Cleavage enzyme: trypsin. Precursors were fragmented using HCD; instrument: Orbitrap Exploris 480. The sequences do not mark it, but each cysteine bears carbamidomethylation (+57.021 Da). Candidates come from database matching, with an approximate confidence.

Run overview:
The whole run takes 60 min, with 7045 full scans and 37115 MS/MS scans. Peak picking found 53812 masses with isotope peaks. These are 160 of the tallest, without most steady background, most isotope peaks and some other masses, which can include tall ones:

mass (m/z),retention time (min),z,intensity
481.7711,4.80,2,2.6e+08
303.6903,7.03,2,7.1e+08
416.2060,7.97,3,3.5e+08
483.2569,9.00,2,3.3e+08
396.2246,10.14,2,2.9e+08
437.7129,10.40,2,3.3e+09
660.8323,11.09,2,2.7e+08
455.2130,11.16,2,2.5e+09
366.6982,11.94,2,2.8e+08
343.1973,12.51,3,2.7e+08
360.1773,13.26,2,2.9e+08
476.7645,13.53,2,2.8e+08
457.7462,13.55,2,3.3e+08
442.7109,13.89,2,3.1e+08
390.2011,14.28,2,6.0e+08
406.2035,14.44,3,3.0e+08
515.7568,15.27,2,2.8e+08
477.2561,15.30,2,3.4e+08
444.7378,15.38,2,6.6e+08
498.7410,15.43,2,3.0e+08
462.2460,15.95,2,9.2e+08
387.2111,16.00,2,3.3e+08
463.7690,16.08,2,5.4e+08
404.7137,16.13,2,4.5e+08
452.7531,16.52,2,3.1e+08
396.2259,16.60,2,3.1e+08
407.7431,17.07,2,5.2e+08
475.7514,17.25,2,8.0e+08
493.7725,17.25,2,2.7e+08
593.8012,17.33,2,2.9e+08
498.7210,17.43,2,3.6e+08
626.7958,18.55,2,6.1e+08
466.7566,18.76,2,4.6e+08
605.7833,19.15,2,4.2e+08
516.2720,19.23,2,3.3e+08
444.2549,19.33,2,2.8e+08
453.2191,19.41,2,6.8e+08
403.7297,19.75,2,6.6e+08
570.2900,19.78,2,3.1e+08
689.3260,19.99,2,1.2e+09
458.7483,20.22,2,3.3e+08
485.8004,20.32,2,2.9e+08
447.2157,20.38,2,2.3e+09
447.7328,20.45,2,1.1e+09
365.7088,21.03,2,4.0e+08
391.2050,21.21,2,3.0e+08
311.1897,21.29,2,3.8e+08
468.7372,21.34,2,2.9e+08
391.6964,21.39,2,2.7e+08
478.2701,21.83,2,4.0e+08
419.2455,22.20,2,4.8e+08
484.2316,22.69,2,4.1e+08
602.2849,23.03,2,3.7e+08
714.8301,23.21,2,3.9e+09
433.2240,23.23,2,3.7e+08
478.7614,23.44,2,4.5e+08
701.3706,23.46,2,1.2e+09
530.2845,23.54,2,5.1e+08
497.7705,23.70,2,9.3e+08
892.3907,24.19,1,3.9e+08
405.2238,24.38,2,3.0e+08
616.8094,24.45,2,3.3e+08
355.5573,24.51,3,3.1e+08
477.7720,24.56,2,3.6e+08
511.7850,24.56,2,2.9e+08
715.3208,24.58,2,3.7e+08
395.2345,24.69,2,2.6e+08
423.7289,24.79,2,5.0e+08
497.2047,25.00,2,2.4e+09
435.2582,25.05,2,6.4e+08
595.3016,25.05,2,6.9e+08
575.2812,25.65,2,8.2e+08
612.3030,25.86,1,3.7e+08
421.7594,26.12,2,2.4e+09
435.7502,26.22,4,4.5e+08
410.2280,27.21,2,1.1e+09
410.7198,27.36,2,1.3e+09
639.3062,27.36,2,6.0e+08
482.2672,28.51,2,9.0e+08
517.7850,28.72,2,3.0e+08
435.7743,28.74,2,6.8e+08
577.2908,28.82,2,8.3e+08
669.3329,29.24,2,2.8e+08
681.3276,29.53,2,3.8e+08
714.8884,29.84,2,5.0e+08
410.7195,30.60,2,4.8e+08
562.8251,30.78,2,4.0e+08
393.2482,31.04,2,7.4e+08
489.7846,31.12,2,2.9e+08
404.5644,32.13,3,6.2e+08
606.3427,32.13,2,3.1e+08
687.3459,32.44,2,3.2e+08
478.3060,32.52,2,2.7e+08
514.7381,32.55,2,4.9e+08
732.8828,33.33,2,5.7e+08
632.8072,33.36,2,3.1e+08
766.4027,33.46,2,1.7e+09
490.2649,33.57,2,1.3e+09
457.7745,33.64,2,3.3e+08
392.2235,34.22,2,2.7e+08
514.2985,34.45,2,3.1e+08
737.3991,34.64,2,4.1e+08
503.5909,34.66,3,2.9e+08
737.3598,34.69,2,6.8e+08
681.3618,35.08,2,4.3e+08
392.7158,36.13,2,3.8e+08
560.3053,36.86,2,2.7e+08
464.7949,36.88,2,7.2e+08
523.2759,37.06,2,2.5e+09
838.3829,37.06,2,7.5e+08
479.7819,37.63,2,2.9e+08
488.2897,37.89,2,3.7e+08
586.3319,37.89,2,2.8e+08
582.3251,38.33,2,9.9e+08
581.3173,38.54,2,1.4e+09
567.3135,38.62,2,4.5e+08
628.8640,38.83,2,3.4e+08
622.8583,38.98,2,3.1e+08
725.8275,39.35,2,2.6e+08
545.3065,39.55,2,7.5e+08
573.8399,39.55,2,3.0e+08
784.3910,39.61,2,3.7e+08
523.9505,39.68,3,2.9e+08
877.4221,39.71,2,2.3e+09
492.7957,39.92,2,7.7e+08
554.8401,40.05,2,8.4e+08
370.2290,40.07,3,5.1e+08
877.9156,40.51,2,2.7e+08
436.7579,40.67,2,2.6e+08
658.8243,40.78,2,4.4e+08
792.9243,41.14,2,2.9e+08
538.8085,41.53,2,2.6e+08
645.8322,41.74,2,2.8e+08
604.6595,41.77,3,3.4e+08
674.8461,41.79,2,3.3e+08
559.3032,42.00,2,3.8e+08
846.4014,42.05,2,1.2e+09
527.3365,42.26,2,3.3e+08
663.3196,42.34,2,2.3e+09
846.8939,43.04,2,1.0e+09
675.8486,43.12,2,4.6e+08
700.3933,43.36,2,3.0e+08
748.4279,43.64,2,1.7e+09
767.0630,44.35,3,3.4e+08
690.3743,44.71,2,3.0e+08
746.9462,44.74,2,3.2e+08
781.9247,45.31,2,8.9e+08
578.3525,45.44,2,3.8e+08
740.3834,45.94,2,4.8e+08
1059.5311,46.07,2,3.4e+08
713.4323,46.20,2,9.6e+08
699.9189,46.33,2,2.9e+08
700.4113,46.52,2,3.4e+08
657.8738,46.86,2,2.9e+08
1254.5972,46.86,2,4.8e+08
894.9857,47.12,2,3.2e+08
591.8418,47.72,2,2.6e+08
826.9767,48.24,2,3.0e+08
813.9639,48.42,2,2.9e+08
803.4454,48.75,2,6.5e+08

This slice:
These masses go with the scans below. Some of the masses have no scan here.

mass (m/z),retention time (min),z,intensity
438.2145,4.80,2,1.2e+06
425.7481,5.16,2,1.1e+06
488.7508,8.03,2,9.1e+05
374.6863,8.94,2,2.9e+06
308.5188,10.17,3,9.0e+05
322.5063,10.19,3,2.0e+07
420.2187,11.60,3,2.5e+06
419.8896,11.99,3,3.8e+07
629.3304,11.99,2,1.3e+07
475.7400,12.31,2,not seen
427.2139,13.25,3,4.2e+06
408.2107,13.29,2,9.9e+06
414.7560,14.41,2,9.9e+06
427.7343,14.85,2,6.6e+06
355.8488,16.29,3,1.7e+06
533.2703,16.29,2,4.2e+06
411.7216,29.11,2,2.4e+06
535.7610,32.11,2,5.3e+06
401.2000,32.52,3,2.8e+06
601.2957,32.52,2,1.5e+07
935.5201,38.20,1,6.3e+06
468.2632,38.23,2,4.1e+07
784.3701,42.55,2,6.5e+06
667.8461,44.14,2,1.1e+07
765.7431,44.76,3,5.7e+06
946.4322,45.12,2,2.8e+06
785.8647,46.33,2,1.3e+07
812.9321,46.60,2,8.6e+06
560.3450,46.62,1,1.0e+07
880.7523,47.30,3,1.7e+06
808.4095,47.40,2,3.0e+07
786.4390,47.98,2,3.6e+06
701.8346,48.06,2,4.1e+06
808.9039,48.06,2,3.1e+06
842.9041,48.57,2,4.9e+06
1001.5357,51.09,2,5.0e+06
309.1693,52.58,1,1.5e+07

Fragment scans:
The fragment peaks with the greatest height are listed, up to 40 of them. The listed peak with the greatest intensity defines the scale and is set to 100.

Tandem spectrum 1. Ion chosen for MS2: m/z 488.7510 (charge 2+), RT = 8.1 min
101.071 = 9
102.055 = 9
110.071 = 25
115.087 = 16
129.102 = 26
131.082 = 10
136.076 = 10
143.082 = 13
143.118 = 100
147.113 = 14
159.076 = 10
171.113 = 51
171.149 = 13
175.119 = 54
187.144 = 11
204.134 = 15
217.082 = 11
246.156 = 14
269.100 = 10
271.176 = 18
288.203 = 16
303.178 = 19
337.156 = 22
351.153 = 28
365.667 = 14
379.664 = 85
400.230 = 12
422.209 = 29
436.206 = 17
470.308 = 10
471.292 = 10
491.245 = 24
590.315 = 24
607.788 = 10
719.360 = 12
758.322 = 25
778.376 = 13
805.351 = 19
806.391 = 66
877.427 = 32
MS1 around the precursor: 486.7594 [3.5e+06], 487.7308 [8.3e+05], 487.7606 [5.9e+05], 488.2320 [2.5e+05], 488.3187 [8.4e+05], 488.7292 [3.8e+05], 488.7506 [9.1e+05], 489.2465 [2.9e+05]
Interpretation: VASEVGTEGK
Certainty: 99%
Peak identities: 102.055 (immonium E) | 129.102 (y1-H2O) | 143.118 (a2) | 147.113 (y1) | 171.113 (b2) | 204.134 (y2) | 491.245 (y5) | 590.315 (y6) | 719.360 (y7) | 806.391 (y8) | 877.427 (y9)

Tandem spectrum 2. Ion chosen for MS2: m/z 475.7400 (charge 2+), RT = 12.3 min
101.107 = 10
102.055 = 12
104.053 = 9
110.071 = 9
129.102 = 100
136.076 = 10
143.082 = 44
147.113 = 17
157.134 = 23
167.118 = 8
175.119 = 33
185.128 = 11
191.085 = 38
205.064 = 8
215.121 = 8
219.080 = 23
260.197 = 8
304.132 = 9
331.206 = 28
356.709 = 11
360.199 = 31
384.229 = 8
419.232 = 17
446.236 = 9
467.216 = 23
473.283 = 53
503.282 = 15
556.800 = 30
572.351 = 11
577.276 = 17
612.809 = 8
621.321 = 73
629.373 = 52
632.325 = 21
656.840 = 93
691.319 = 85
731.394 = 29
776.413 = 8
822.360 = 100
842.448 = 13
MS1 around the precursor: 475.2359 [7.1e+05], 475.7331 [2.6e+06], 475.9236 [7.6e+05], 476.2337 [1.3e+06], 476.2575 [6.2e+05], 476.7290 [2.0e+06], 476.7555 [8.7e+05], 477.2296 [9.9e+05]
Interpretation: SSM(+15.99)GVIGGAR
Certainty: 99%
Peak identities: 104.053 (immonium M) | 175.119 (y1) | 360.199 (y4) | 473.283 (y5) | 572.351 (y6) | 629.373 (y7) | 776.413 (y8)

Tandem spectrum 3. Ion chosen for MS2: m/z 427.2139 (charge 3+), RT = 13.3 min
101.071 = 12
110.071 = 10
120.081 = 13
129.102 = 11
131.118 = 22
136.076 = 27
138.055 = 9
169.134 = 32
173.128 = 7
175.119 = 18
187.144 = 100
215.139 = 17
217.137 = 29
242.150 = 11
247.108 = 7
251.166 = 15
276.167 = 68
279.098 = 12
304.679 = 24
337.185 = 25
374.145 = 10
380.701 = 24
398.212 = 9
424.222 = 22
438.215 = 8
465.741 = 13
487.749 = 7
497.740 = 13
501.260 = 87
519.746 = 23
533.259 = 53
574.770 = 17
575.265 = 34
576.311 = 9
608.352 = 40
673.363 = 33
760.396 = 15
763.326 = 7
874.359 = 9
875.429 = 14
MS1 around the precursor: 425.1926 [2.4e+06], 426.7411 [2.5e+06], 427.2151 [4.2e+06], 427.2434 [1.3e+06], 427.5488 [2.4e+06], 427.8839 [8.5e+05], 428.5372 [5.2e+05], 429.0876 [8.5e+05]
Interpretation: IQYDSPGKDTR
Certainty: 99%
Peak identities: 101.071 (immonium Q) | 136.076 (immonium Y) | 175.119 (y1) | 242.150 (b2) | 276.167 (y2) | 337.185 (y6 2+) | 380.701 (y7 2+) | 438.215 (y8 2+) | 519.746 (y9 2+) | 574.770 (y10-H2O 2+) | 575.265 (y10-NH3 2+) | 576.311 (y5) | 673.363 (y6) | 760.396 (y7) | 875.429 (y8)

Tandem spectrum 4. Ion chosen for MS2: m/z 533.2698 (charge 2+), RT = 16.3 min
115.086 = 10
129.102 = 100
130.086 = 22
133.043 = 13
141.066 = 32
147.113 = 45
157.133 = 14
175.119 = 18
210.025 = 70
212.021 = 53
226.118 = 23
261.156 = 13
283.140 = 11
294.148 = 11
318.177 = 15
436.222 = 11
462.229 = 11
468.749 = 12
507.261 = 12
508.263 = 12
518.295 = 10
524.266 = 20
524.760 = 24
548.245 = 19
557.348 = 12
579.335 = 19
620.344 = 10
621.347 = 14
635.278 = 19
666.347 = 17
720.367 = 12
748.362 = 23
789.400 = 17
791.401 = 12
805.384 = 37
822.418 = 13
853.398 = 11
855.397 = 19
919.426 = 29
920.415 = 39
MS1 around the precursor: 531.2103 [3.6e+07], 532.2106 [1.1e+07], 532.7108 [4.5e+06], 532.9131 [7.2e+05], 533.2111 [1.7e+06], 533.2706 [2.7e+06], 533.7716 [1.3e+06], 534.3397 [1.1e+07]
Interpretation: ERFDSLGNK
Certainty: 99%
Peak identities: 129.102 (y1-H2O) | 130.086 (y1-NH3) | 147.113 (y1) | 261.156 (y2) | 318.177 (y3) | 468.749 (y8 2+) | 518.295 (y5) | 524.266 (prec-H2O 2+) | 524.760 (prec-NH3 2+) | 548.245 (b4) | 635.278 (b5) | 720.367 (a6) | 748.362 (b6) | 805.384 (b7) | 919.426 (b8)

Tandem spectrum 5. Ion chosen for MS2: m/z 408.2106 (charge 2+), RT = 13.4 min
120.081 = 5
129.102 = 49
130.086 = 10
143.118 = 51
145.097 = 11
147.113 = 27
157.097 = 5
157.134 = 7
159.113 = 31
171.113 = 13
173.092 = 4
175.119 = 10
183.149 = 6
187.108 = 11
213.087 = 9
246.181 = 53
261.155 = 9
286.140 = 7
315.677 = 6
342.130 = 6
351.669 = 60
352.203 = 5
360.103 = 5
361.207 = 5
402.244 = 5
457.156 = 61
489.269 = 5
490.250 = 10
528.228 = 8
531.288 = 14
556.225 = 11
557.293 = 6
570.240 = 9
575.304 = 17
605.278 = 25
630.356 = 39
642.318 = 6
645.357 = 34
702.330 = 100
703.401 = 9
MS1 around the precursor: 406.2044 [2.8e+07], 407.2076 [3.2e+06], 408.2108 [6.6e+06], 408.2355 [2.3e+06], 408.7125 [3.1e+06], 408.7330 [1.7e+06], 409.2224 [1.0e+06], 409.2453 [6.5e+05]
Interpretation: IPDEDVK
Certainty: 50%
Also possible: LPDEDVK (50%)
Peak identities under the best match: 129.102 (y1-H2O) | 130.086 (y1-NH3) | 147.113 (y1) | 183.149 (a2) | 246.181 (y2) | 342.130 (int(PDE)) | 351.669 (y6 2+) | 360.103 (int(DED)) | 361.207 (y3) | 457.156 (int(PDED)) | 490.250 (y4) | 556.225 (int(PDEDV)) | 570.240 (b5) | 605.278 (y5) | 702.330 (y6)

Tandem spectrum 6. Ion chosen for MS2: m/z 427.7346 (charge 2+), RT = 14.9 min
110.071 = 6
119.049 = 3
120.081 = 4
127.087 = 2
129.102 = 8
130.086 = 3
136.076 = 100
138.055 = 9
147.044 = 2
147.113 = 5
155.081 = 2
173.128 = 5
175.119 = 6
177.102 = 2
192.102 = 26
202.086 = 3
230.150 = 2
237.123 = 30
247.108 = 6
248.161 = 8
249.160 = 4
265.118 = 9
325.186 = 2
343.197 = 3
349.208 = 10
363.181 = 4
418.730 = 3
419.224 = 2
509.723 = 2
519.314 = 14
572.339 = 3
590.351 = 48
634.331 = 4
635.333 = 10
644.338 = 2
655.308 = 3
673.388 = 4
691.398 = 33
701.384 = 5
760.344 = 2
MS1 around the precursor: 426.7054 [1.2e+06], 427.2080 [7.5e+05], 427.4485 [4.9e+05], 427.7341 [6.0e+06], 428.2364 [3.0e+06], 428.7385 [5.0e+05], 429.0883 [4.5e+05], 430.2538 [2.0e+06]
Interpretation: YTAGLTTK
Certainty: 99%
Peak identities: 129.102 (y1-H2O) | 130.086 (y1-NH3) | 136.076 (immonium Y) | 147.113 (y1) | 230.150 (y2-H2O) | 237.123 (a2) | 247.108 (b2-H2O) | 248.161 (y2) | 265.118 (b2) | 343.197 (int(TAGL)) | 349.208 (y3) | 418.730 (prec-H2O 2+) | 419.224 (prec-NH3 2+) | 519.314 (y5) | 572.339 (y6-H2O) | 590.351 (y6) | 673.388 (y7-H2O) | 691.398 (y7)

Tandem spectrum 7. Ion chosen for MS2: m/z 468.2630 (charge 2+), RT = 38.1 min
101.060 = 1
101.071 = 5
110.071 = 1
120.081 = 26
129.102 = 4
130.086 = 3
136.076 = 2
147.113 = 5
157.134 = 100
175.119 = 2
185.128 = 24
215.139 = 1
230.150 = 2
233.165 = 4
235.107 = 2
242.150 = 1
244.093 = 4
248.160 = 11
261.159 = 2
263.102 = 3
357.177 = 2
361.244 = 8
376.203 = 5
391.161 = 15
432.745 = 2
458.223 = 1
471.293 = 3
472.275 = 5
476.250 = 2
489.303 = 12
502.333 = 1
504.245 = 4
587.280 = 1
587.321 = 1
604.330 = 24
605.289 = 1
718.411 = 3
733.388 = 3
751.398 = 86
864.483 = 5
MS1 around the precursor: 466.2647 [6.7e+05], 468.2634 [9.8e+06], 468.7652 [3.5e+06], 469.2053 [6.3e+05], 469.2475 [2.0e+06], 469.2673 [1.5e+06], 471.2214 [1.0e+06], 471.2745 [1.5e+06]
Interpretation: ALFDQLTK
Certainty: 99%
Peak identities: 101.071 (immonium Q) | 120.081 (immonium F) | 129.102 (y1-H2O) | 130.086 (y1-NH3) | 147.113 (y1) | 157.134 (a2) | 185.128 (b2) | 215.139 (int(LT)) | 230.150 (y2-H2O) | 233.165 (int(LF-CO)) | 235.107 (int(FD-CO)) | 242.150 (int(QL)) | 244.093 (int(DQ)) | 248.160 (y2) | 261.159 (int(LF)) | 263.102 (int(FD)) | 357.177 (int(DQL)) | 361.244 (y3) | 376.203 (y6 2+) | 391.161 (int(FDQ)) | 432.745 (y7 2+) | 458.223 (int(DQLT)) | 471.293 (y4-H2O) | 472.275 (y4-NH3) | 489.303 (y4) | 504.245 (int(LFDQ)) | 604.330 (y5) | 733.388 (y6-H2O) | 751.398 (y6) | 864.483 (y7)

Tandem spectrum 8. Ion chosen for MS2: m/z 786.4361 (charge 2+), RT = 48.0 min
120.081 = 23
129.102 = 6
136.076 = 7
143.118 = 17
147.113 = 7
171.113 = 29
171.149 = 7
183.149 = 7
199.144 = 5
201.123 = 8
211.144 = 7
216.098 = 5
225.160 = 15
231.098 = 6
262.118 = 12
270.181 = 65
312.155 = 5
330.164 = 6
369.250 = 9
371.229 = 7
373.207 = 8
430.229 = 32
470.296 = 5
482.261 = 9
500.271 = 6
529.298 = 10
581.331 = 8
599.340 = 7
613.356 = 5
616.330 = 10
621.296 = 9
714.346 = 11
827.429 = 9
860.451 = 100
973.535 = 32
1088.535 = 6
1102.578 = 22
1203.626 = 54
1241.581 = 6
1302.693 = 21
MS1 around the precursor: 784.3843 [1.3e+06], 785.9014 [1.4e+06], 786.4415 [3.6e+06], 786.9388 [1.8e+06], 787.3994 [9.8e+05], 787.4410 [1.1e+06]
Interpretation: GLVVTELPFSVGPEK
Certainty: 99%
Peak identities: 120.081 (immonium F) | 129.102 (y1-H2O) | 143.118 (a2) | 147.113 (y1) | 171.113 (b2) | 171.149 (int(VV-CO)) | 183.149 (int(LP-CO)) | 199.144 (int(VV)) | 201.123 (int(VT)) | 211.144 (int(LP)) | 231.098 (int(TE)) | 270.181 (b3) | 312.155 (int(VTE-H2O)) | 330.164 (int(VTE)) | 369.250 (b4) | 373.207 (y3) | 430.229 (y4) | 470.296 (b5) | 529.298 (y5) | 581.331 (b6-H2O) | 599.340 (b6) | 616.330 (y6) | 860.451 (y8) | 973.535 (y9) | 1102.578 (y10) | 1203.626 (y11) | 1302.693 (y12)

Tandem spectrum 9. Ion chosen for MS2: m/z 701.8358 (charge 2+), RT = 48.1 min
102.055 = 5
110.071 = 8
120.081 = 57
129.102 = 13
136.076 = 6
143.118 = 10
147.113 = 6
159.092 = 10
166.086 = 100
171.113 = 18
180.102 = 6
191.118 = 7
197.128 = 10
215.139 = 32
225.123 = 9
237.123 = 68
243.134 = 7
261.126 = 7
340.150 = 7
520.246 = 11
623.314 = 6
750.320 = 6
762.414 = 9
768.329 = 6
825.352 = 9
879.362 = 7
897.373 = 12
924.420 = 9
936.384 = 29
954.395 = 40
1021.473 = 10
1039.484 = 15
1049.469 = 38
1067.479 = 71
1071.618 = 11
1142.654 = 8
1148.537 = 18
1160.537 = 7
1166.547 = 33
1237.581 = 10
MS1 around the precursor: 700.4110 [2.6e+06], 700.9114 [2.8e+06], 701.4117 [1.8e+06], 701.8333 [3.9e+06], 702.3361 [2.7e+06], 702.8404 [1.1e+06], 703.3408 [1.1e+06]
Interpretation: ELDWSHEGIVAF
Certainty: 99%
Peak identities: 102.055 (a1) | 110.071 (immonium H) | 120.081 (immonium F) | 143.118 (int(GI-CO)) | 159.092 (immonium W) | 166.086 (y1) | 171.113 (int(GI)) | 215.139 (a2) | 225.123 (b2-H2O) | 237.123 (y2) | 243.134 (b2) | 340.150 (b3-H2O) | 750.320 (b6-H2O) | 768.329 (b6) | 879.362 (b7-H2O) | 897.373 (b7) | 936.384 (b8-H2O) | 954.395 (b8) | 1039.484 (a9) | 1049.469 (b9-H2O) | 1067.479 (b9) | 1148.537 (b10-H2O) | 1160.537 (y10) | 1166.547 (b10) | 1237.581 (b11)

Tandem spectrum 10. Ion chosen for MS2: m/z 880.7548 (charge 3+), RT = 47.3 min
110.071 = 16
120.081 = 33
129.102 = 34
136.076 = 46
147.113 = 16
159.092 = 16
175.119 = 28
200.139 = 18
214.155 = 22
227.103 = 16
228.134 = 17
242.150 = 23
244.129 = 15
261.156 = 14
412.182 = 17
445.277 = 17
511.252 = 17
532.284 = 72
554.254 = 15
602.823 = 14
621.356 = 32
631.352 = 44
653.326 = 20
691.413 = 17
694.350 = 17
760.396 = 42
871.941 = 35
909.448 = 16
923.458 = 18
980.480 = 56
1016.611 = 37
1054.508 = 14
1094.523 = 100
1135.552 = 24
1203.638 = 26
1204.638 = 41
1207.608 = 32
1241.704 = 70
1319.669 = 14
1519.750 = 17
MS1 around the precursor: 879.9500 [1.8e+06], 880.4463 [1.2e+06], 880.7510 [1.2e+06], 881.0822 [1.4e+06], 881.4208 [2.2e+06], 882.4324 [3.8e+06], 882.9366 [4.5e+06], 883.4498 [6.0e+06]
Interpretation: AAPENAVANAYDM(+15.99)VINGYEVGGGSVR
Certainty: 90%
Peak identities: 136.076 (immonium Y) | 175.119 (y1) | 200.139 (int(IN-CO)) | 227.103 (int(PE)) | 228.134 (int(IN)) | 242.150 (int(AVA)) | 244.129 (int(GSV)) | 412.182 (int(APEN)) | 511.252 (int(PENAV)) | 532.284 (y6) | 554.254 (b6) | 631.352 (y7) | 653.326 (b7) | 760.396 (y8) | 909.448 (b10) | 923.458 (y9) | 980.480 (y10) | 1094.523 (y11) | 1207.608 (y12)

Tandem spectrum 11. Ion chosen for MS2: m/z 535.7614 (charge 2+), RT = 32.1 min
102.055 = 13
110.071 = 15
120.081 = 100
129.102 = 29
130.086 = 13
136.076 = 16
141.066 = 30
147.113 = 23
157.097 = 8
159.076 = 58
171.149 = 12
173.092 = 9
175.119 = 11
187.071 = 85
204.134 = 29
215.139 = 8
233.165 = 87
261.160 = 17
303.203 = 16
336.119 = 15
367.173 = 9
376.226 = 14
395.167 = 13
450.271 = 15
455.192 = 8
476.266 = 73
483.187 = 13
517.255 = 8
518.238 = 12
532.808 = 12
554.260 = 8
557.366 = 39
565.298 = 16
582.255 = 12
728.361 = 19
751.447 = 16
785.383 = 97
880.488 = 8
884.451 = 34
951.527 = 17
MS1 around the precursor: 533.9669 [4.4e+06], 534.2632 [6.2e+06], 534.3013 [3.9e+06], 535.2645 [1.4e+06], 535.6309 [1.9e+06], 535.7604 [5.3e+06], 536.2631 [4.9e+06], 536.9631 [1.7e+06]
Interpretation: GEVGYDFVGK
Certainty: 99%
Peak identities: 102.055 (immonium E) | 120.081 (immonium F) | 129.102 (y1-H2O) | 130.086 (y1-NH3) | 136.076 (immonium Y) | 147.113 (y1) | 157.097 (int(VG)) | 159.076 (a2) | 187.071 (b2) | 204.134 (y2) | 303.203 (y3) | 336.119 (int(GYD)) | 450.271 (y4) | 483.187 (int(GYDF)) | 565.298 (y5) | 728.361 (y6) | 785.383 (y7) | 884.451 (y8)

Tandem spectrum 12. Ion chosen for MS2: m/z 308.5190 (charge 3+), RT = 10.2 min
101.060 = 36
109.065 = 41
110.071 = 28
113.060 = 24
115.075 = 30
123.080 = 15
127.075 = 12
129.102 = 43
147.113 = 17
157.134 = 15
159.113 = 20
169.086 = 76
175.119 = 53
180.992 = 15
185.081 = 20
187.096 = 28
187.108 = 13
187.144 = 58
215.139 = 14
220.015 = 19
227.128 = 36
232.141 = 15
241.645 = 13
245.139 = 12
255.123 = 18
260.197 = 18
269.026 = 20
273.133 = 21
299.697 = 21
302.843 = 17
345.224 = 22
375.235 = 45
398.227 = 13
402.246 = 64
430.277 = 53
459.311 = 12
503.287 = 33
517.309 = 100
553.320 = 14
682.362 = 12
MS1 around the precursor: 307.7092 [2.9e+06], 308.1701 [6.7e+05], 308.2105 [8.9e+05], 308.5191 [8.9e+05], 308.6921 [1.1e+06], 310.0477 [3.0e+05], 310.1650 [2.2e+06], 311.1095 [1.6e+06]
Interpretation: KIEAHIGR
Certainty: 99%
Peak identities: 110.071 (immonium H) | 175.119 (y1) | 232.141 (y2) | 241.645 (y4 2+) | 302.843 (prec-NH3 3+) | 345.224 (y3) | 398.227 (y7 2+) | 553.320 (y5) | 682.362 (y6)

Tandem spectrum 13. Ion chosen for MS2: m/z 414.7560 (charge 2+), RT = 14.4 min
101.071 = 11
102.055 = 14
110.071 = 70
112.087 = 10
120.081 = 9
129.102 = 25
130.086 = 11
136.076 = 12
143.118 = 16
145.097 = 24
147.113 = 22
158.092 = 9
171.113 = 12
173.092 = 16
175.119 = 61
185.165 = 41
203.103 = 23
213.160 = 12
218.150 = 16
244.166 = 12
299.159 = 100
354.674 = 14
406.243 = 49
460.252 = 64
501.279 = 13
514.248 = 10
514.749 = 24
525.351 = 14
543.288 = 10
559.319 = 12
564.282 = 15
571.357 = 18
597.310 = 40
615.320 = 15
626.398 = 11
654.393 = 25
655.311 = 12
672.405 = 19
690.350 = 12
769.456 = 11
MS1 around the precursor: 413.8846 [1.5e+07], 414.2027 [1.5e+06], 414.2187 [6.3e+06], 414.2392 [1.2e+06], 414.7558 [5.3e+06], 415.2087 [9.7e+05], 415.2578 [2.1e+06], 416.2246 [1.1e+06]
Interpretation: RLAALER
Certainty: 95%
Peak identities: 102.055 (immonium E) | 112.087 (immonium R-NH3) | 158.092 (y1-NH3) | 175.119 (y1) | 406.243 (prec-NH3 2+) | 525.351 (b5) | 559.319 (y5) | 626.398 (a6) | 654.393 (b6) | 672.405 (y6)

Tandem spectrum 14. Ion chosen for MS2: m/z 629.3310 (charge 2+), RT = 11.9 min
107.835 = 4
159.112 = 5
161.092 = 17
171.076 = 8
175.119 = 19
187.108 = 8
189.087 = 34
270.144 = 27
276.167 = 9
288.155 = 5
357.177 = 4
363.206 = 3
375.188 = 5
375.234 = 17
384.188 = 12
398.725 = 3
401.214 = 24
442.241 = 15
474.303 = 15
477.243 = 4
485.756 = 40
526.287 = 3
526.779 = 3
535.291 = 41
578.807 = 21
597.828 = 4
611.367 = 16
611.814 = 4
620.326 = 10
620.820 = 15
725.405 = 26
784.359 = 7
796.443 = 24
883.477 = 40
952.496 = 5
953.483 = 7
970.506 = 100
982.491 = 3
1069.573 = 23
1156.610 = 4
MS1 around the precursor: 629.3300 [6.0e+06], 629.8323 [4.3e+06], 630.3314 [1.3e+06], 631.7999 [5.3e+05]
Interpretation: TSVSSANHVVTR
Certainty: 99%
Peak identities: 159.112 (int(SV-CO)) | 161.092 (a2) | 171.076 (b2-H2O) | 175.119 (y1) | 187.108 (int(SV)) | 189.087 (b2) | 270.144 (b3-H2O) | 276.167 (y2) | 288.155 (b3) | 357.177 (b4-H2O) | 363.206 (y6 2+) | 375.188 (b4) | 375.234 (y3) | 398.725 (y7 2+) | 442.241 (y8 2+) | 474.303 (y4) | 477.243 (y9-NH3 2+) | 485.756 (y9 2+) | 526.287 (y10-H2O 2+) | 526.779 (y10-NH3 2+) | 535.291 (y10 2+) | 578.807 (y11 2+) | 611.367 (y5) | 620.326 (prec-H2O 2+) | 620.820 (prec-NH3 2+) | 725.405 (y6) | 784.359 (b8) | 796.443 (y7) | 883.477 (y8) | 952.496 (y9-H2O) | 953.483 (y9-NH3) | 970.506 (y9) | 982.491 (b10) | 1069.573 (y10) | 1156.610 (y11)

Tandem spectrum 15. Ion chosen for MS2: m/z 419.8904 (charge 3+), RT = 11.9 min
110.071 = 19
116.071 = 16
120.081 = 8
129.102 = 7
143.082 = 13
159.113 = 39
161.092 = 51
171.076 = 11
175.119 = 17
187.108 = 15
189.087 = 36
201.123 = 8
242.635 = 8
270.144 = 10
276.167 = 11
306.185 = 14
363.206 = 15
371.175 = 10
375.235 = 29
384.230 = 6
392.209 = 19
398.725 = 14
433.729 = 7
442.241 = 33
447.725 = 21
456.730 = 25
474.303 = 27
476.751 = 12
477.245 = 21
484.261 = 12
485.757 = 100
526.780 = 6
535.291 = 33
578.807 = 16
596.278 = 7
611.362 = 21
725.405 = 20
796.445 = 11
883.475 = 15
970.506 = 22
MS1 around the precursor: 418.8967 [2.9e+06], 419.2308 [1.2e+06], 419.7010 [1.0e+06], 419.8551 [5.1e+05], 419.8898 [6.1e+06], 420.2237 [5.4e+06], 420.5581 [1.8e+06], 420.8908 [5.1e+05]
The same neutral mass as scan 14, at another charge and at about the same time. Recurring here: scan 14's y7, y7 2+, y8, y8 2+, y9, y9 2+, y10 2+ and y11 2+.
Interpretation: TSVSSANHVVTR
Certainty: 99%
Peak identities: 110.071 (immonium H) | 159.113 (int(SV-CO)) | 161.092 (a2) | 171.076 (b2-H2O) | 175.119 (y1) | 187.108 (int(SV)) | 189.087 (b2) | 201.123 (int(VT)) | 270.144 (b3-H2O) | 276.167 (y2) | 306.185 (y5 2+) | 363.206 (y6 2+) | 375.235 (y3) | 398.725 (y7 2+) | 433.729 (y8-NH3 2+) | 442.241 (y8 2+) | 474.303 (y4) | 476.751 (y9-H2O 2+) | 477.245 (y9-NH3 2+) | 485.757 (y9 2+) | 526.780 (y10-NH3 2+) | 535.291 (y10 2+) | 578.807 (y11 2+) | 611.362 (y5) | 725.405 (y6) | 796.445 (y7) | 883.475 (y8) | 970.506 (y9)

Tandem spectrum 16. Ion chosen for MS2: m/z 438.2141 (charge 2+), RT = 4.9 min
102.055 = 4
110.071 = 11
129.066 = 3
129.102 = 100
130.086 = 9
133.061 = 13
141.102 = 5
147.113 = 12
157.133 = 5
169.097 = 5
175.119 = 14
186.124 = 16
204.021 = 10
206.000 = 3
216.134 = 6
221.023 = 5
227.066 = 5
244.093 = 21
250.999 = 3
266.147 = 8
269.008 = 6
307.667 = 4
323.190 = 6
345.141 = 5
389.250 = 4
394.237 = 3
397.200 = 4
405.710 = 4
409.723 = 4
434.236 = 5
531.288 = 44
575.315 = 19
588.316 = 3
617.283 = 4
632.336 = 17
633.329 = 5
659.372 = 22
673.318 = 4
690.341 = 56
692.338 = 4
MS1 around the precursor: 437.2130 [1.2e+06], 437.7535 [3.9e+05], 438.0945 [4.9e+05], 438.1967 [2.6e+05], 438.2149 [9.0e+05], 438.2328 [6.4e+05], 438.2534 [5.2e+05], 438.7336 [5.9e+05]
Interpretation: DQTPASTR
Certainty: 95%
Peak identities: 175.119 (y1) | 227.066 (b2-NH3) | 244.093 (b2) | 266.147 (y5 2+) | 307.667 (y6-H2O 2+) | 345.141 (b3) | 434.236 (y4) | 531.288 (y5) | 632.336 (y6)

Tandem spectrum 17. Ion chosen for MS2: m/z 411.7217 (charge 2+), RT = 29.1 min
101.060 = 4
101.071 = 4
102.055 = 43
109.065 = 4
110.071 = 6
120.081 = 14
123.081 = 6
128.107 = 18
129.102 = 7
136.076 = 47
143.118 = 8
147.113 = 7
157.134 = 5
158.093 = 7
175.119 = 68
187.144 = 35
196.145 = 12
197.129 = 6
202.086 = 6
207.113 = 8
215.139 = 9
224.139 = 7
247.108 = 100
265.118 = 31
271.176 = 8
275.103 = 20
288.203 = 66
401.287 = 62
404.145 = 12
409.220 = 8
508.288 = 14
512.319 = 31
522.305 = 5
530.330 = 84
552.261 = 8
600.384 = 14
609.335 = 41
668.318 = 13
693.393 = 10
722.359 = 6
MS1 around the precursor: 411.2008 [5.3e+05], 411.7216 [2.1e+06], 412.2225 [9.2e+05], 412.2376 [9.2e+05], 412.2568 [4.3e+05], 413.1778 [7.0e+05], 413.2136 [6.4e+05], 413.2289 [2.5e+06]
Interpretation: no peptide assigned

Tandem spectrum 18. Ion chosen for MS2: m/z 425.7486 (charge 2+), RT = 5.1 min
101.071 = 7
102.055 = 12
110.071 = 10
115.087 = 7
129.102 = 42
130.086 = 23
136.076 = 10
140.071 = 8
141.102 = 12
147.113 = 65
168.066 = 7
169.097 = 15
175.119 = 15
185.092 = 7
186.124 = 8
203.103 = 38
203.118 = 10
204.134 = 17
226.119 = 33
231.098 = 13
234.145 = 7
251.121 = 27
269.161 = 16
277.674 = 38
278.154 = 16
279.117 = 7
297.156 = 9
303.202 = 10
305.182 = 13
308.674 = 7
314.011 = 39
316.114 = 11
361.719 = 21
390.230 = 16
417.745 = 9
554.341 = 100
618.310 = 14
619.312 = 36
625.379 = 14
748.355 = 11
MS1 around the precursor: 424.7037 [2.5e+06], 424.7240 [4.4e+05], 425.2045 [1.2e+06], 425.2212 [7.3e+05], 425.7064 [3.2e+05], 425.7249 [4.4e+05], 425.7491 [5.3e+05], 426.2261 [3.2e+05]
Interpretation: AGPAPGKPR
Certainty: 99%
Peak identities: 101.071 (a2) | 175.119 (y1) | 226.119 (b3) | 269.161 (y5-NH3 2+) | 277.674 (y5 2+) | 297.156 (b4) | 361.719 (y7 2+) | 390.230 (y8 2+) | 554.341 (y5) | 625.379 (y6)

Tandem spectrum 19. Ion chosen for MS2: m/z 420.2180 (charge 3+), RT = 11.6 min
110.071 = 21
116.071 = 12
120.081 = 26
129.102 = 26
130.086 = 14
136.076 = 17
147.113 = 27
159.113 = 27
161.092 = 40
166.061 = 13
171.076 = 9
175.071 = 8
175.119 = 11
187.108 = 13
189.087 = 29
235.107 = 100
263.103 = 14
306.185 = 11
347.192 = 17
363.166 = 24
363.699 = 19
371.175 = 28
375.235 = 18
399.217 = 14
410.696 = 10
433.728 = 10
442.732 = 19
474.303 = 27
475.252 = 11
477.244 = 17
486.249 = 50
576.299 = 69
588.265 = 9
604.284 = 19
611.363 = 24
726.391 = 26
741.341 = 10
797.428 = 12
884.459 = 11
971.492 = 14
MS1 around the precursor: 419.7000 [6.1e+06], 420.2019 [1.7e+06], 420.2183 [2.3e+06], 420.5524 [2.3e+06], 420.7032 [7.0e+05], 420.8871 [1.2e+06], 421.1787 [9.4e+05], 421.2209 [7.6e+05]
Against scan 15, the neutral mass is about 0.98 Da heavier. Recurring here: that scan's b2, y1, y3, y4, y5 and y5 2+. Moved by the same mass, divided by the ion's charge: scan 15's y6 to 726.391, y6 2+ to 363.699, y7 to 797.428, y7 2+ to 399.217, y8 to 884.459.
Interpretation: TSVSSAN(+0.98)HVVTR
Certainty: 99%
Peak identities: 110.071 (immonium H) | 159.113 (int(SV-CO)) | 161.092 (a2) | 171.076 (b2-H2O) | 175.071 (int(SS)) | 175.119 (y1) | 187.108 (int(SV)) | 189.087 (b2) | 306.185 (y5 2+) | 363.699 (y6 2+) | 375.235 (y3) | 399.217 (y7 2+) | 433.728 (y8-H2O 2+) | 442.732 (y8 2+) | 474.303 (y4) | 477.244 (y9-H2O 2+) | 486.249 (y9 2+) | 611.363 (y5) | 726.391 (y6) | 797.428 (y7) | 884.459 (y8) | 971.492 (y9)

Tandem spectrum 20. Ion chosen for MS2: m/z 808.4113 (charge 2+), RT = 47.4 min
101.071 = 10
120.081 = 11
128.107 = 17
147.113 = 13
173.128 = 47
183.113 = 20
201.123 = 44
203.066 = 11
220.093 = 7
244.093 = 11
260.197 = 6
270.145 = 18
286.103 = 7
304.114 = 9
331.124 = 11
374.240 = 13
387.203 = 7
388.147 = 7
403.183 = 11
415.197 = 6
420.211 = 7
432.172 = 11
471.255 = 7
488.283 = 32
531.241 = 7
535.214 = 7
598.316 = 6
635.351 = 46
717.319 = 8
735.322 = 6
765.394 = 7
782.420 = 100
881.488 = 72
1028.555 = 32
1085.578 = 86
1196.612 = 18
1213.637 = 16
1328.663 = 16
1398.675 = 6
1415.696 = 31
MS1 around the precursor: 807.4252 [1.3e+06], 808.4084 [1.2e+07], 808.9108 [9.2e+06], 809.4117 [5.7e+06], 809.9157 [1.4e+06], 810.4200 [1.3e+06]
Interpretation: VTSDQGFVFFNNLK
Certainty: 99%
Peak identities: 101.071 (immonium Q) | 120.081 (immonium F) | 147.113 (y1) | 173.128 (a2) | 183.113 (b2-H2O) | 201.123 (b2) | 203.066 (int(SD)) | 244.093 (int(DQ)) | 260.197 (y2) | 270.145 (b3-H2O) | 286.103 (int(TSD-H2O)) | 304.114 (int(TSD)) | 331.124 (int(SDQ)) | 374.240 (y3) | 388.147 (int(SDQG)) | 403.183 (b4) | 432.172 (int(TSDQ)) | 471.255 (y4-NH3) | 488.283 (y4) | 531.241 (b5) | 635.351 (y5) | 717.319 (b7-H2O) | 765.394 (y6-NH3) | 782.420 (y6) | 881.488 (y7) | 1028.555 (y8) | 1085.578 (y9) | 1196.612 (y10-NH3) | 1213.637 (y10) | 1328.663 (y11) | 1398.675 (y12-NH3) | 1415.696 (y12)

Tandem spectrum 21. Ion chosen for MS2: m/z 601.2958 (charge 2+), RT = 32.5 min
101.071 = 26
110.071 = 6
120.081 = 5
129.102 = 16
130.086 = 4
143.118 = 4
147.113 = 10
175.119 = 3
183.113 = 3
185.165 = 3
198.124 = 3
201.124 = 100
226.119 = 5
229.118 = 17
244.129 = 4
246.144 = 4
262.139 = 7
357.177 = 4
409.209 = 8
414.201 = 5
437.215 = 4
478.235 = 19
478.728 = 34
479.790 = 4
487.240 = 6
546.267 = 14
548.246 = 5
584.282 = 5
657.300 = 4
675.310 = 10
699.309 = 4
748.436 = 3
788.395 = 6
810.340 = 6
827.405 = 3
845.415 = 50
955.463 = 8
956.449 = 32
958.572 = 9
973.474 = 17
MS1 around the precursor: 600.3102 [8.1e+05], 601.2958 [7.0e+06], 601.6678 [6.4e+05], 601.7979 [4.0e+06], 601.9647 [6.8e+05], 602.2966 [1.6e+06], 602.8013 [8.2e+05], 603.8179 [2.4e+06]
Interpretation: DIQGLEHFDK
Certainty: 99%
Peak identities: 101.071 (immonium Q) | 110.071 (immonium H) | 120.081 (immonium F) | 129.102 (y1-H2O) | 130.086 (y1-NH3) | 147.113 (y1) | 201.124 (a2) | 229.118 (b2) | 244.129 (y2-H2O) | 262.139 (y2) | 357.177 (b3) | 409.209 (y3) | 414.201 (b4) | 437.215 (int(GLEH)) | 478.235 (y8-H2O 2+) | 478.728 (y8-NH3 2+) | 487.240 (y8 2+) | 546.267 (y4) | 657.300 (y5-H2O) | 675.310 (y5) | 788.395 (y6) | 827.405 (y7-H2O) | 845.415 (y7) | 955.463 (y8-H2O) | 956.449 (y8-NH3) | 973.474 (y8)

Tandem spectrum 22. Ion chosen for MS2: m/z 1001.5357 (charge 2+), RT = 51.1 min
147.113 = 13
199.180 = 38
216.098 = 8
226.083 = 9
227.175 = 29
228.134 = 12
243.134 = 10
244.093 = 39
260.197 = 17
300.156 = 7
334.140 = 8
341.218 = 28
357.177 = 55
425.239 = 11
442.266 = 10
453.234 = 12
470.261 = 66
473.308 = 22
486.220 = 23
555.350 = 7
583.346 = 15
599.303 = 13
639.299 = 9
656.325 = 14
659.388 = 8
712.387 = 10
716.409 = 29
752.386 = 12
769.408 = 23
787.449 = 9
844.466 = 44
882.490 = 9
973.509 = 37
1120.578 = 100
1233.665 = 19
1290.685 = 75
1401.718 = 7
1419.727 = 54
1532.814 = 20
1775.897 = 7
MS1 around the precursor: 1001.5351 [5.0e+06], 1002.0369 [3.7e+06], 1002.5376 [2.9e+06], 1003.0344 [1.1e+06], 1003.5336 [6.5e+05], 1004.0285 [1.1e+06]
Interpretation: IINELEGIFEGAGWNVIK
Certainty: 99%
Peak identities: 147.113 (y1) | 199.180 (a2) | 216.098 (int(NE-CO)) | 226.083 (int(NE-H2O)) | 227.175 (b2) | 228.134 (int(IN)) | 243.134 (int(EL)) | 244.093 (int(NE)) | 260.197 (y2) | 300.156 (int(LEG)) | 334.140 (int(FEG)) | 341.218 (b3) | 357.177 (int(INE)) | 442.266 (a4) | 453.234 (b4-NH3) | 470.261 (b4) | 473.308 (y4) | 486.220 (int(NELE)) | 555.350 (a5) | 583.346 (b5) | 659.388 (y5) | 712.387 (b6) | 716.409 (y6) | 752.386 (b7-NH3) | 769.408 (b7) | 787.449 (y7) | 844.466 (y8) | 882.490 (b8) | 973.509 (y9) | 1120.578 (y10) | 1233.665 (y11) | 1290.685 (y12) | 1401.718 (y13-H2O) | 1419.727 (y13) | 1532.814 (y14) | 1775.897 (y16)

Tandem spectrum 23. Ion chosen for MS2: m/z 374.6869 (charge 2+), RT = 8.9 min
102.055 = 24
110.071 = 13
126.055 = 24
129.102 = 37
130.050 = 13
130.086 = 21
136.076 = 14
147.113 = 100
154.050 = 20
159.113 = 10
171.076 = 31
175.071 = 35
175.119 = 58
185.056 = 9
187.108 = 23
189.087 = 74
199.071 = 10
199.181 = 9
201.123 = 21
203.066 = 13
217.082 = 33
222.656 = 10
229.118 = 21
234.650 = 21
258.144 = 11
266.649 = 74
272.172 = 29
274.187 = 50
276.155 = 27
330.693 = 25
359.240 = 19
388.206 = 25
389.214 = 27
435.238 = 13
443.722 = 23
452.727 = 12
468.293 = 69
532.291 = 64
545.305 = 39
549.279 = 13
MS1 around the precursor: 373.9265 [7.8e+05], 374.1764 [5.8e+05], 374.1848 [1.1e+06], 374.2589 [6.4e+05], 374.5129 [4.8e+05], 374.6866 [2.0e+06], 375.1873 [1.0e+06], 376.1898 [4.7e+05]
Interpretation: unassigned

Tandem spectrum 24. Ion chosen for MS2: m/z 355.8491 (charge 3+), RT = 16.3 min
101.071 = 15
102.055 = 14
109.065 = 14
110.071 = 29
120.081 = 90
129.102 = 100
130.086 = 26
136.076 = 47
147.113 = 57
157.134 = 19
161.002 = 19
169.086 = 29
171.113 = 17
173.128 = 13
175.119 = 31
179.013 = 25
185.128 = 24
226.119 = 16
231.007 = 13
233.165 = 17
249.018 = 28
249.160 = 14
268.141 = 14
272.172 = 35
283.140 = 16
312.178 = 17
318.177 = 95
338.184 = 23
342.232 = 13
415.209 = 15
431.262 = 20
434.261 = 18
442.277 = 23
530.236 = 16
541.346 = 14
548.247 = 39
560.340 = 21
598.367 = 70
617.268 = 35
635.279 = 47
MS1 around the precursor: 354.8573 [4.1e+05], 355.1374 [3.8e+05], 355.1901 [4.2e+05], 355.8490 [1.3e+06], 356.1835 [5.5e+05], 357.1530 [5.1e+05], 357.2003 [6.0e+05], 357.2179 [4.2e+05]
The same neutral mass as scan 4, in a different charge state and at about the same time. Recurring here: that scan's b4, b5, y1 and y3.
Interpretation: ERFDSLGNK
Certainty: 99%
Peak identities: 102.055 (a1) | 120.081 (immonium F) | 129.102 (y1-H2O) | 130.086 (y1-NH3) | 147.113 (y1) | 268.141 (b2-H2O) | 318.177 (y3) | 415.209 (b3-H2O) | 431.262 (y4) | 530.236 (b4-H2O) | 548.247 (b4) | 617.268 (b5-H2O) | 635.279 (b5)

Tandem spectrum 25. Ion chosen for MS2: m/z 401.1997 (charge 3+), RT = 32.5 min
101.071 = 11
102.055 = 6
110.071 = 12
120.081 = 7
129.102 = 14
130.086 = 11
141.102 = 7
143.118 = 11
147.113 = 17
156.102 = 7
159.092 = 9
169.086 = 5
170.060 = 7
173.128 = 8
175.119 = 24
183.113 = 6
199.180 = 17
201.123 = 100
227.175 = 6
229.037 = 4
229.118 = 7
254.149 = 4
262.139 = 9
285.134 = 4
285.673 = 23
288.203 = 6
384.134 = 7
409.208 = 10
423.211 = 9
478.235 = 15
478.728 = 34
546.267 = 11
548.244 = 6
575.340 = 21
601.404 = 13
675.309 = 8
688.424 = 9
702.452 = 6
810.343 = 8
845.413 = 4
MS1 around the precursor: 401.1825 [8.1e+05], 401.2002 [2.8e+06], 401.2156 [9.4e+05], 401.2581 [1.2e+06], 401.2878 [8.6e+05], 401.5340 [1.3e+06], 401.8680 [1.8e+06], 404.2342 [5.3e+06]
The same neutral mass as scan 21, at another charge and at about the same time. The peaks in common include that scan's b2, y1, y2, y3, y4, y5 and y7.
Interpretation: DIQGLEHFDK
Certainty: 99%
Peak identities: 101.071 (immonium Q) | 102.055 (immonium E) | 110.071 (immonium H) | 120.081 (immonium F) | 129.102 (y1-H2O) | 130.086 (y1-NH3) | 147.113 (y1) | 201.123 (a2) | 229.118 (b2) | 262.139 (y2) | 285.134 (int(HF)) | 409.208 (y3) | 423.211 (y7 2+) | 478.235 (y8-H2O 2+) | 478.728 (y8-NH3 2+) | 546.267 (y4) | 675.309 (y5) | 845.413 (y7)

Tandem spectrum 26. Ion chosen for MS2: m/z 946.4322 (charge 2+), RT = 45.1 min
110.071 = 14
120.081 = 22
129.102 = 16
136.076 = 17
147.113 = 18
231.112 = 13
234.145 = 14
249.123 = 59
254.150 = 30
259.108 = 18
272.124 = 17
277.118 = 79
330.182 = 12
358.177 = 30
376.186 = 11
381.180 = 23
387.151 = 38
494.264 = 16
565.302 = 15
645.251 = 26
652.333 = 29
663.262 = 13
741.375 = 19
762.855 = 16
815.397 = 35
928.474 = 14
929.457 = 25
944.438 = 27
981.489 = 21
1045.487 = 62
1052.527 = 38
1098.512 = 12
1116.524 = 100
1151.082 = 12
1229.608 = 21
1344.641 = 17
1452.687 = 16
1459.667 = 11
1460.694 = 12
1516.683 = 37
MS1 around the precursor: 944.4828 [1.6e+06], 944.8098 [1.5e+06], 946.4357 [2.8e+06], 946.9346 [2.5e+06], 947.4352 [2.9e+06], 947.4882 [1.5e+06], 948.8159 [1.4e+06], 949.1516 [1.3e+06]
Interpretation: EFVGDDIATEYSALM(+15.99)SK
Certainty: 99%
Peak identities: 120.081 (immonium F) | 129.102 (y1-H2O) | 136.076 (immonium Y) | 147.113 (y1) | 234.145 (y2) | 249.123 (a2) | 259.108 (b2-H2O) | 272.124 (int(VGD)) | 277.118 (b2) | 358.177 (b3-H2O) | 376.186 (b3) | 381.180 (y3) | 387.151 (int(VGDD)) | 494.264 (y4) | 565.302 (y5) | 645.251 (b6-H2O) | 652.333 (y6) | 663.262 (b6) | 815.397 (y7) | 944.438 (y8) | 981.489 (y9-CH4SO) | 1045.487 (y9) | 1052.527 (y10-CH4SO) | 1098.512 (y10-H2O) | 1116.524 (y10) | 1229.608 (y11) | 1344.641 (y12) | 1452.687 (y14-CH4SO) | 1459.667 (y13) | 1516.683 (y14)

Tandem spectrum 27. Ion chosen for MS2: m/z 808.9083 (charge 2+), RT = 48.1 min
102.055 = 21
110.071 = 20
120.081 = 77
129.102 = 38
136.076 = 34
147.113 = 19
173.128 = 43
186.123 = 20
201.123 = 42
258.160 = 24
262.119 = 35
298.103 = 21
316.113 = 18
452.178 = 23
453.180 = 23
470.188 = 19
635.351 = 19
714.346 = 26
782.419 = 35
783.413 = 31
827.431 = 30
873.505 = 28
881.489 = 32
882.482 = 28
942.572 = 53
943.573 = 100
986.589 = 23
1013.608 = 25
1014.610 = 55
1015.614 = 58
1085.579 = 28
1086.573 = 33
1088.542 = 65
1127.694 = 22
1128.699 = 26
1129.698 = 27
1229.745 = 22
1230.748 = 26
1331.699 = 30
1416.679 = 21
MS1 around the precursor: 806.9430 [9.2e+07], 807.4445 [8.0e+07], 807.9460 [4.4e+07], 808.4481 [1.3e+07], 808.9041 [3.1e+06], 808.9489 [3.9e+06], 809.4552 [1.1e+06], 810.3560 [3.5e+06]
Interpretation: VTSDQGFVFFNNLK via the M+1 peak
Certainty: 75%
Also possible: VTSDQ(+0.98)GFVFFNNLK (15%)
Peak identities under the best match: 120.081 (immonium F) | 129.102 (y1-H2O) | 147.113 (y1) | 173.128 (a2) | 201.123 (b2) | 635.351 (y5) | 782.419 (y6) | 881.489 (y7) | 1085.579 (y9) | 1086.573 (y9 13C)

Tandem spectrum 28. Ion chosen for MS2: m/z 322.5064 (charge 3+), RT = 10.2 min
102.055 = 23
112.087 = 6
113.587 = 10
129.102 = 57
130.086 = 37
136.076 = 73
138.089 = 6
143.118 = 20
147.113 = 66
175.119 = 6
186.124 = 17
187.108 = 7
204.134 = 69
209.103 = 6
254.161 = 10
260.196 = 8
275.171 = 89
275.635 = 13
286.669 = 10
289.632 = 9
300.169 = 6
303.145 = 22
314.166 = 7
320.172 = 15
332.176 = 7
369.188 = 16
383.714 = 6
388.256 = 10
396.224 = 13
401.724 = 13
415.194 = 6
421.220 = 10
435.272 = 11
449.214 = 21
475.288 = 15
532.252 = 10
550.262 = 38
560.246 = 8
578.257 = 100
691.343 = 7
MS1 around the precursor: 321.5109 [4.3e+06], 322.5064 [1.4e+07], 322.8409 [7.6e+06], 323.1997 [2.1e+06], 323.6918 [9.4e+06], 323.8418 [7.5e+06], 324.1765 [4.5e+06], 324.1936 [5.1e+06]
Interpretation: YREEIAGK
Certainty: 99%
Peak identities: 102.055 (immonium E) | 112.087 (immonium R-NH3) | 129.102 (y1-H2O) | 130.086 (y1-NH3) | 136.076 (immonium Y) | 138.089 (y3 2+) | 147.113 (y1) | 186.124 (y2-H2O) | 187.108 (y2-NH3) | 204.134 (y2) | 275.171 (y3) | 289.632 (b4 2+) | 303.145 (b2-NH3) | 320.172 (b2) | 388.256 (y4) | 401.724 (y7 2+) | 415.194 (int(REE)) | 421.220 (a3) | 449.214 (b3) | 550.262 (a4) | 560.246 (b4-H2O) | 578.257 (b4) | 691.343 (b5)

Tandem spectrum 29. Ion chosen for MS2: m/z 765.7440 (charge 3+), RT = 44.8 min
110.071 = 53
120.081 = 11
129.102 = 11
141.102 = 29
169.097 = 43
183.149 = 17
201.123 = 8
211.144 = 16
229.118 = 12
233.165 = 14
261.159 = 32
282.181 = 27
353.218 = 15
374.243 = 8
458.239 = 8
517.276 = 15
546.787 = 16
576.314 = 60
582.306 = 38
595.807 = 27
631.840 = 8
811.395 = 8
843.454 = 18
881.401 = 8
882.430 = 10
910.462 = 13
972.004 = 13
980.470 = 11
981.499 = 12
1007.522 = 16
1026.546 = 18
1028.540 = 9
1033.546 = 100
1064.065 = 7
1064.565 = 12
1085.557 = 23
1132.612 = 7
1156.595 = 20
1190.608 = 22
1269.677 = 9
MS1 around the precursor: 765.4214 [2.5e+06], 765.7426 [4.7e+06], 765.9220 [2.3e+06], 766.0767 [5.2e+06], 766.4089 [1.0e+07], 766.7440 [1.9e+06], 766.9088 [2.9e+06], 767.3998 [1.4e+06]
Interpretation: APLAGTVTSVEHVPGGFVPAFNK
Certainty: 90%
Peak identities: 110.071 (immonium H) | 120.081 (immonium F) | 129.102 (y1-H2O) | 141.102 (a2) | 169.097 (b2) | 183.149 (int(PL-CO)) | 201.123 (int(TV)) | 211.144 (int(PL)) | 229.118 (int(VE)) | 261.159 (y2) | 282.181 (b3) | 353.218 (b4) | 458.239 (int(PGGFV)) | 517.276 (y10 2+) | 576.314 (y5) | 582.306 (b12 2+) | 631.840 (b13 2+) | 972.004 (y19 2+) | 1007.522 (y20 2+) | 1026.546 (b11) | 1033.546 (y10) | 1064.065 (y21 2+) | 1064.565 (y21 2+ 13C) | 1132.612 (y11) | 1269.677 (y12)

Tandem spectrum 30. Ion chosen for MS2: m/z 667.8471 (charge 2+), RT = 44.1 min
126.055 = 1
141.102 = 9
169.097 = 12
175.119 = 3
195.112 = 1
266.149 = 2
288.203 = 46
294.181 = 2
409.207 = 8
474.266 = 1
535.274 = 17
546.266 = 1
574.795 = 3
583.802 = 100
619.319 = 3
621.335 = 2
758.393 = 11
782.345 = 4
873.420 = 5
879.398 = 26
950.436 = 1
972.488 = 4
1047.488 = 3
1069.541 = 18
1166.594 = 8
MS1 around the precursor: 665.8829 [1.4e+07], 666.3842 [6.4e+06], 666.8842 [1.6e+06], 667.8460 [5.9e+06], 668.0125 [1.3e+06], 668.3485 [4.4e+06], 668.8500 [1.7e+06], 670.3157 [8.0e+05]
Interpretation: PAPPVDHFADLR
Certainty: 99%
Peak identities: 141.102 (a2) | 169.097 (b2) | 175.119 (y1) | 195.112 (int(PP)) | 266.149 (b3) | 288.203 (y2) | 294.181 (int(PPV)) | 409.207 (int(PPVD)) | 474.266 (y4) | 535.274 (y9 2+) | 546.266 (int(PPVDH)) | 574.795 (y10-H2O 2+) | 583.802 (y10 2+) | 619.319 (y11 2+) | 621.335 (y5) | 758.393 (y6) | 873.420 (y7) | 972.488 (y8) | 1047.488 (b10) | 1069.541 (y9) | 1166.594 (y10)

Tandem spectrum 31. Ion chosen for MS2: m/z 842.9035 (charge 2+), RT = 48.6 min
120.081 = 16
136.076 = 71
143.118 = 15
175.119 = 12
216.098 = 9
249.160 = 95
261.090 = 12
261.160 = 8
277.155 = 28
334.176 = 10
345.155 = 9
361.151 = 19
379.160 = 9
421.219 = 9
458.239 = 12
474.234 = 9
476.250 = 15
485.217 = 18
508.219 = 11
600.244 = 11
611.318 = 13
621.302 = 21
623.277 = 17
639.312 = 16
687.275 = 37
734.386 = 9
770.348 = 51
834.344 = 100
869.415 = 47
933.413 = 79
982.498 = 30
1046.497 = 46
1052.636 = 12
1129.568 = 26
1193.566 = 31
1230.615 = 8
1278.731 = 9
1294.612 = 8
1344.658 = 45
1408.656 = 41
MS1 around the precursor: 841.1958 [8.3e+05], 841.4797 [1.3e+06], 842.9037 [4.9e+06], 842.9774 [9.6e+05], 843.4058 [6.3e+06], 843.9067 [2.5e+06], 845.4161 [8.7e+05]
Interpretation: IYGGTFLVFSDYM(+15.99)R
Certainty: 99%
Peak identities: 120.081 (immonium F) | 136.076 (immonium Y) | 175.119 (y1) | 216.098 (int(GGT)) | 249.160 (a2) | 261.160 (int(FL)) | 277.155 (b2) | 334.176 (b3) | 379.160 (int(YGGT)) | 421.219 (y3-CH4SO) | 474.234 (b5-H2O) | 485.217 (y3) | 600.244 (y4) | 611.318 (a6) | 621.302 (b6-H2O) | 623.277 (y5-CH4SO) | 639.312 (b6) | 687.275 (y5) | 734.386 (b7-H2O) | 770.348 (y6-CH4SO) | 834.344 (y6) | 869.415 (y7-CH4SO) | 933.413 (y7) | 982.498 (y8-CH4SO) | 1046.497 (y8) | 1129.568 (y9-CH4SO) | 1193.566 (y9) | 1230.615 (y10-CH4SO) | 1294.612 (y10) | 1344.658 (y12-CH4SO) | 1408.656 (y12)

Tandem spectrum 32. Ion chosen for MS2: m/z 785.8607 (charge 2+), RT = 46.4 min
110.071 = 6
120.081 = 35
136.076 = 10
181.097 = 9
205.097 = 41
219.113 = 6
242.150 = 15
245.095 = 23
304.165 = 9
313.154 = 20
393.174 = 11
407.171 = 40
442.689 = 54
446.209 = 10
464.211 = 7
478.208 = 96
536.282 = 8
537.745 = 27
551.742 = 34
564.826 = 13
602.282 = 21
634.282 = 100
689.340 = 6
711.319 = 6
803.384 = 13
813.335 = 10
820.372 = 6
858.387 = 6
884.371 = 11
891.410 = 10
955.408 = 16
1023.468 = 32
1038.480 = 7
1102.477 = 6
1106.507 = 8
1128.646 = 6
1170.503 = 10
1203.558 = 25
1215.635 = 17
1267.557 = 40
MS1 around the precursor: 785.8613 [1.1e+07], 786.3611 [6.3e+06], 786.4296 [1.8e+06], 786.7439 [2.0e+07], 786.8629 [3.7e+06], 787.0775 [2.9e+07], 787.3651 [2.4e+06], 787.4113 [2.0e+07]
Interpretation: FGVPM(+15.99)GYGGPHAAFF
Certainty: 99%
Peak identities: 110.071 (immonium H) | 120.081 (immonium F) | 136.076 (immonium Y) | 205.097 (b2) | 304.165 (b3) | 313.154 (y2) | 602.282 (y12-CH4SO 2+) | 634.282 (y12 2+) | 689.340 (y6) | 803.384 (y8) | 1023.468 (y10) | 1106.507 (y11-CH4SO) | 1170.503 (y11) | 1203.558 (y12-CH4SO) | 1267.557 (y12)

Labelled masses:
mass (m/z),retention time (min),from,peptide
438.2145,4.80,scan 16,DQTPASTR
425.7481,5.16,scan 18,AGPAPGKPR
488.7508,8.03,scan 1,VASEVGTEGK
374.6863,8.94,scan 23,unassigned
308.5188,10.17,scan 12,KIEAHIGR
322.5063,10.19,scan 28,YREEIAGK
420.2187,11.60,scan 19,TSVSSAN(+0.98)HVVTR
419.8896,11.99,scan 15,TSVSSANHVVTR
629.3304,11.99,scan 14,TSVSSANHVVTR
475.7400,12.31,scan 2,SSM(+15.99)GVIGGAR
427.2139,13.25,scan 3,IQYDSPGKDTR
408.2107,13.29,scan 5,IPDEDVK (I or L uncertain)
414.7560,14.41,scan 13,RLAALER
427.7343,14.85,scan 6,YTAGLTTK
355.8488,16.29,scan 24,ERFDSLGNK
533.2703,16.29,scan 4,ERFDSLGNK
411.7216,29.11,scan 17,unassigned
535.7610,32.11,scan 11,GEVGYDFVGK
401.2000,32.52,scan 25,DIQGLEHFDK
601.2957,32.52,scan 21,DIQGLEHFDK
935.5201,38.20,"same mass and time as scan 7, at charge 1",ALFDQLTK
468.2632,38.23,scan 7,ALFDQLTK
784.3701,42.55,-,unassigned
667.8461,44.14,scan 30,PAPPVDHFADLR
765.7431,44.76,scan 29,APLAGTVTSVEHVPGGFVPAFNK
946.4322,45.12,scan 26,EFVGDDIATEYSALM(+15.99)SK
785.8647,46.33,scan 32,FGVPM(+15.99)GYGGPHAAFF
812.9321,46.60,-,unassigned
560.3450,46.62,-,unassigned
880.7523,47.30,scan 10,AAPENAVANAYDM(+15.99)VINGYEVGGGSVR
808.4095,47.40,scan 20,VTSDQGFVFFNNLK
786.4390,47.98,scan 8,GLVVTELPFSVGPEK
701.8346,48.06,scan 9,ELDWSHEGIVAF
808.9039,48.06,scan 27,VTSDQGFVFFNNLK via the M+1 peak (uncertain)
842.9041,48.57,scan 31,IYGGTFLVFSDYM(+15.99)R
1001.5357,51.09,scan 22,IINELEGIFEGAGWNVIK
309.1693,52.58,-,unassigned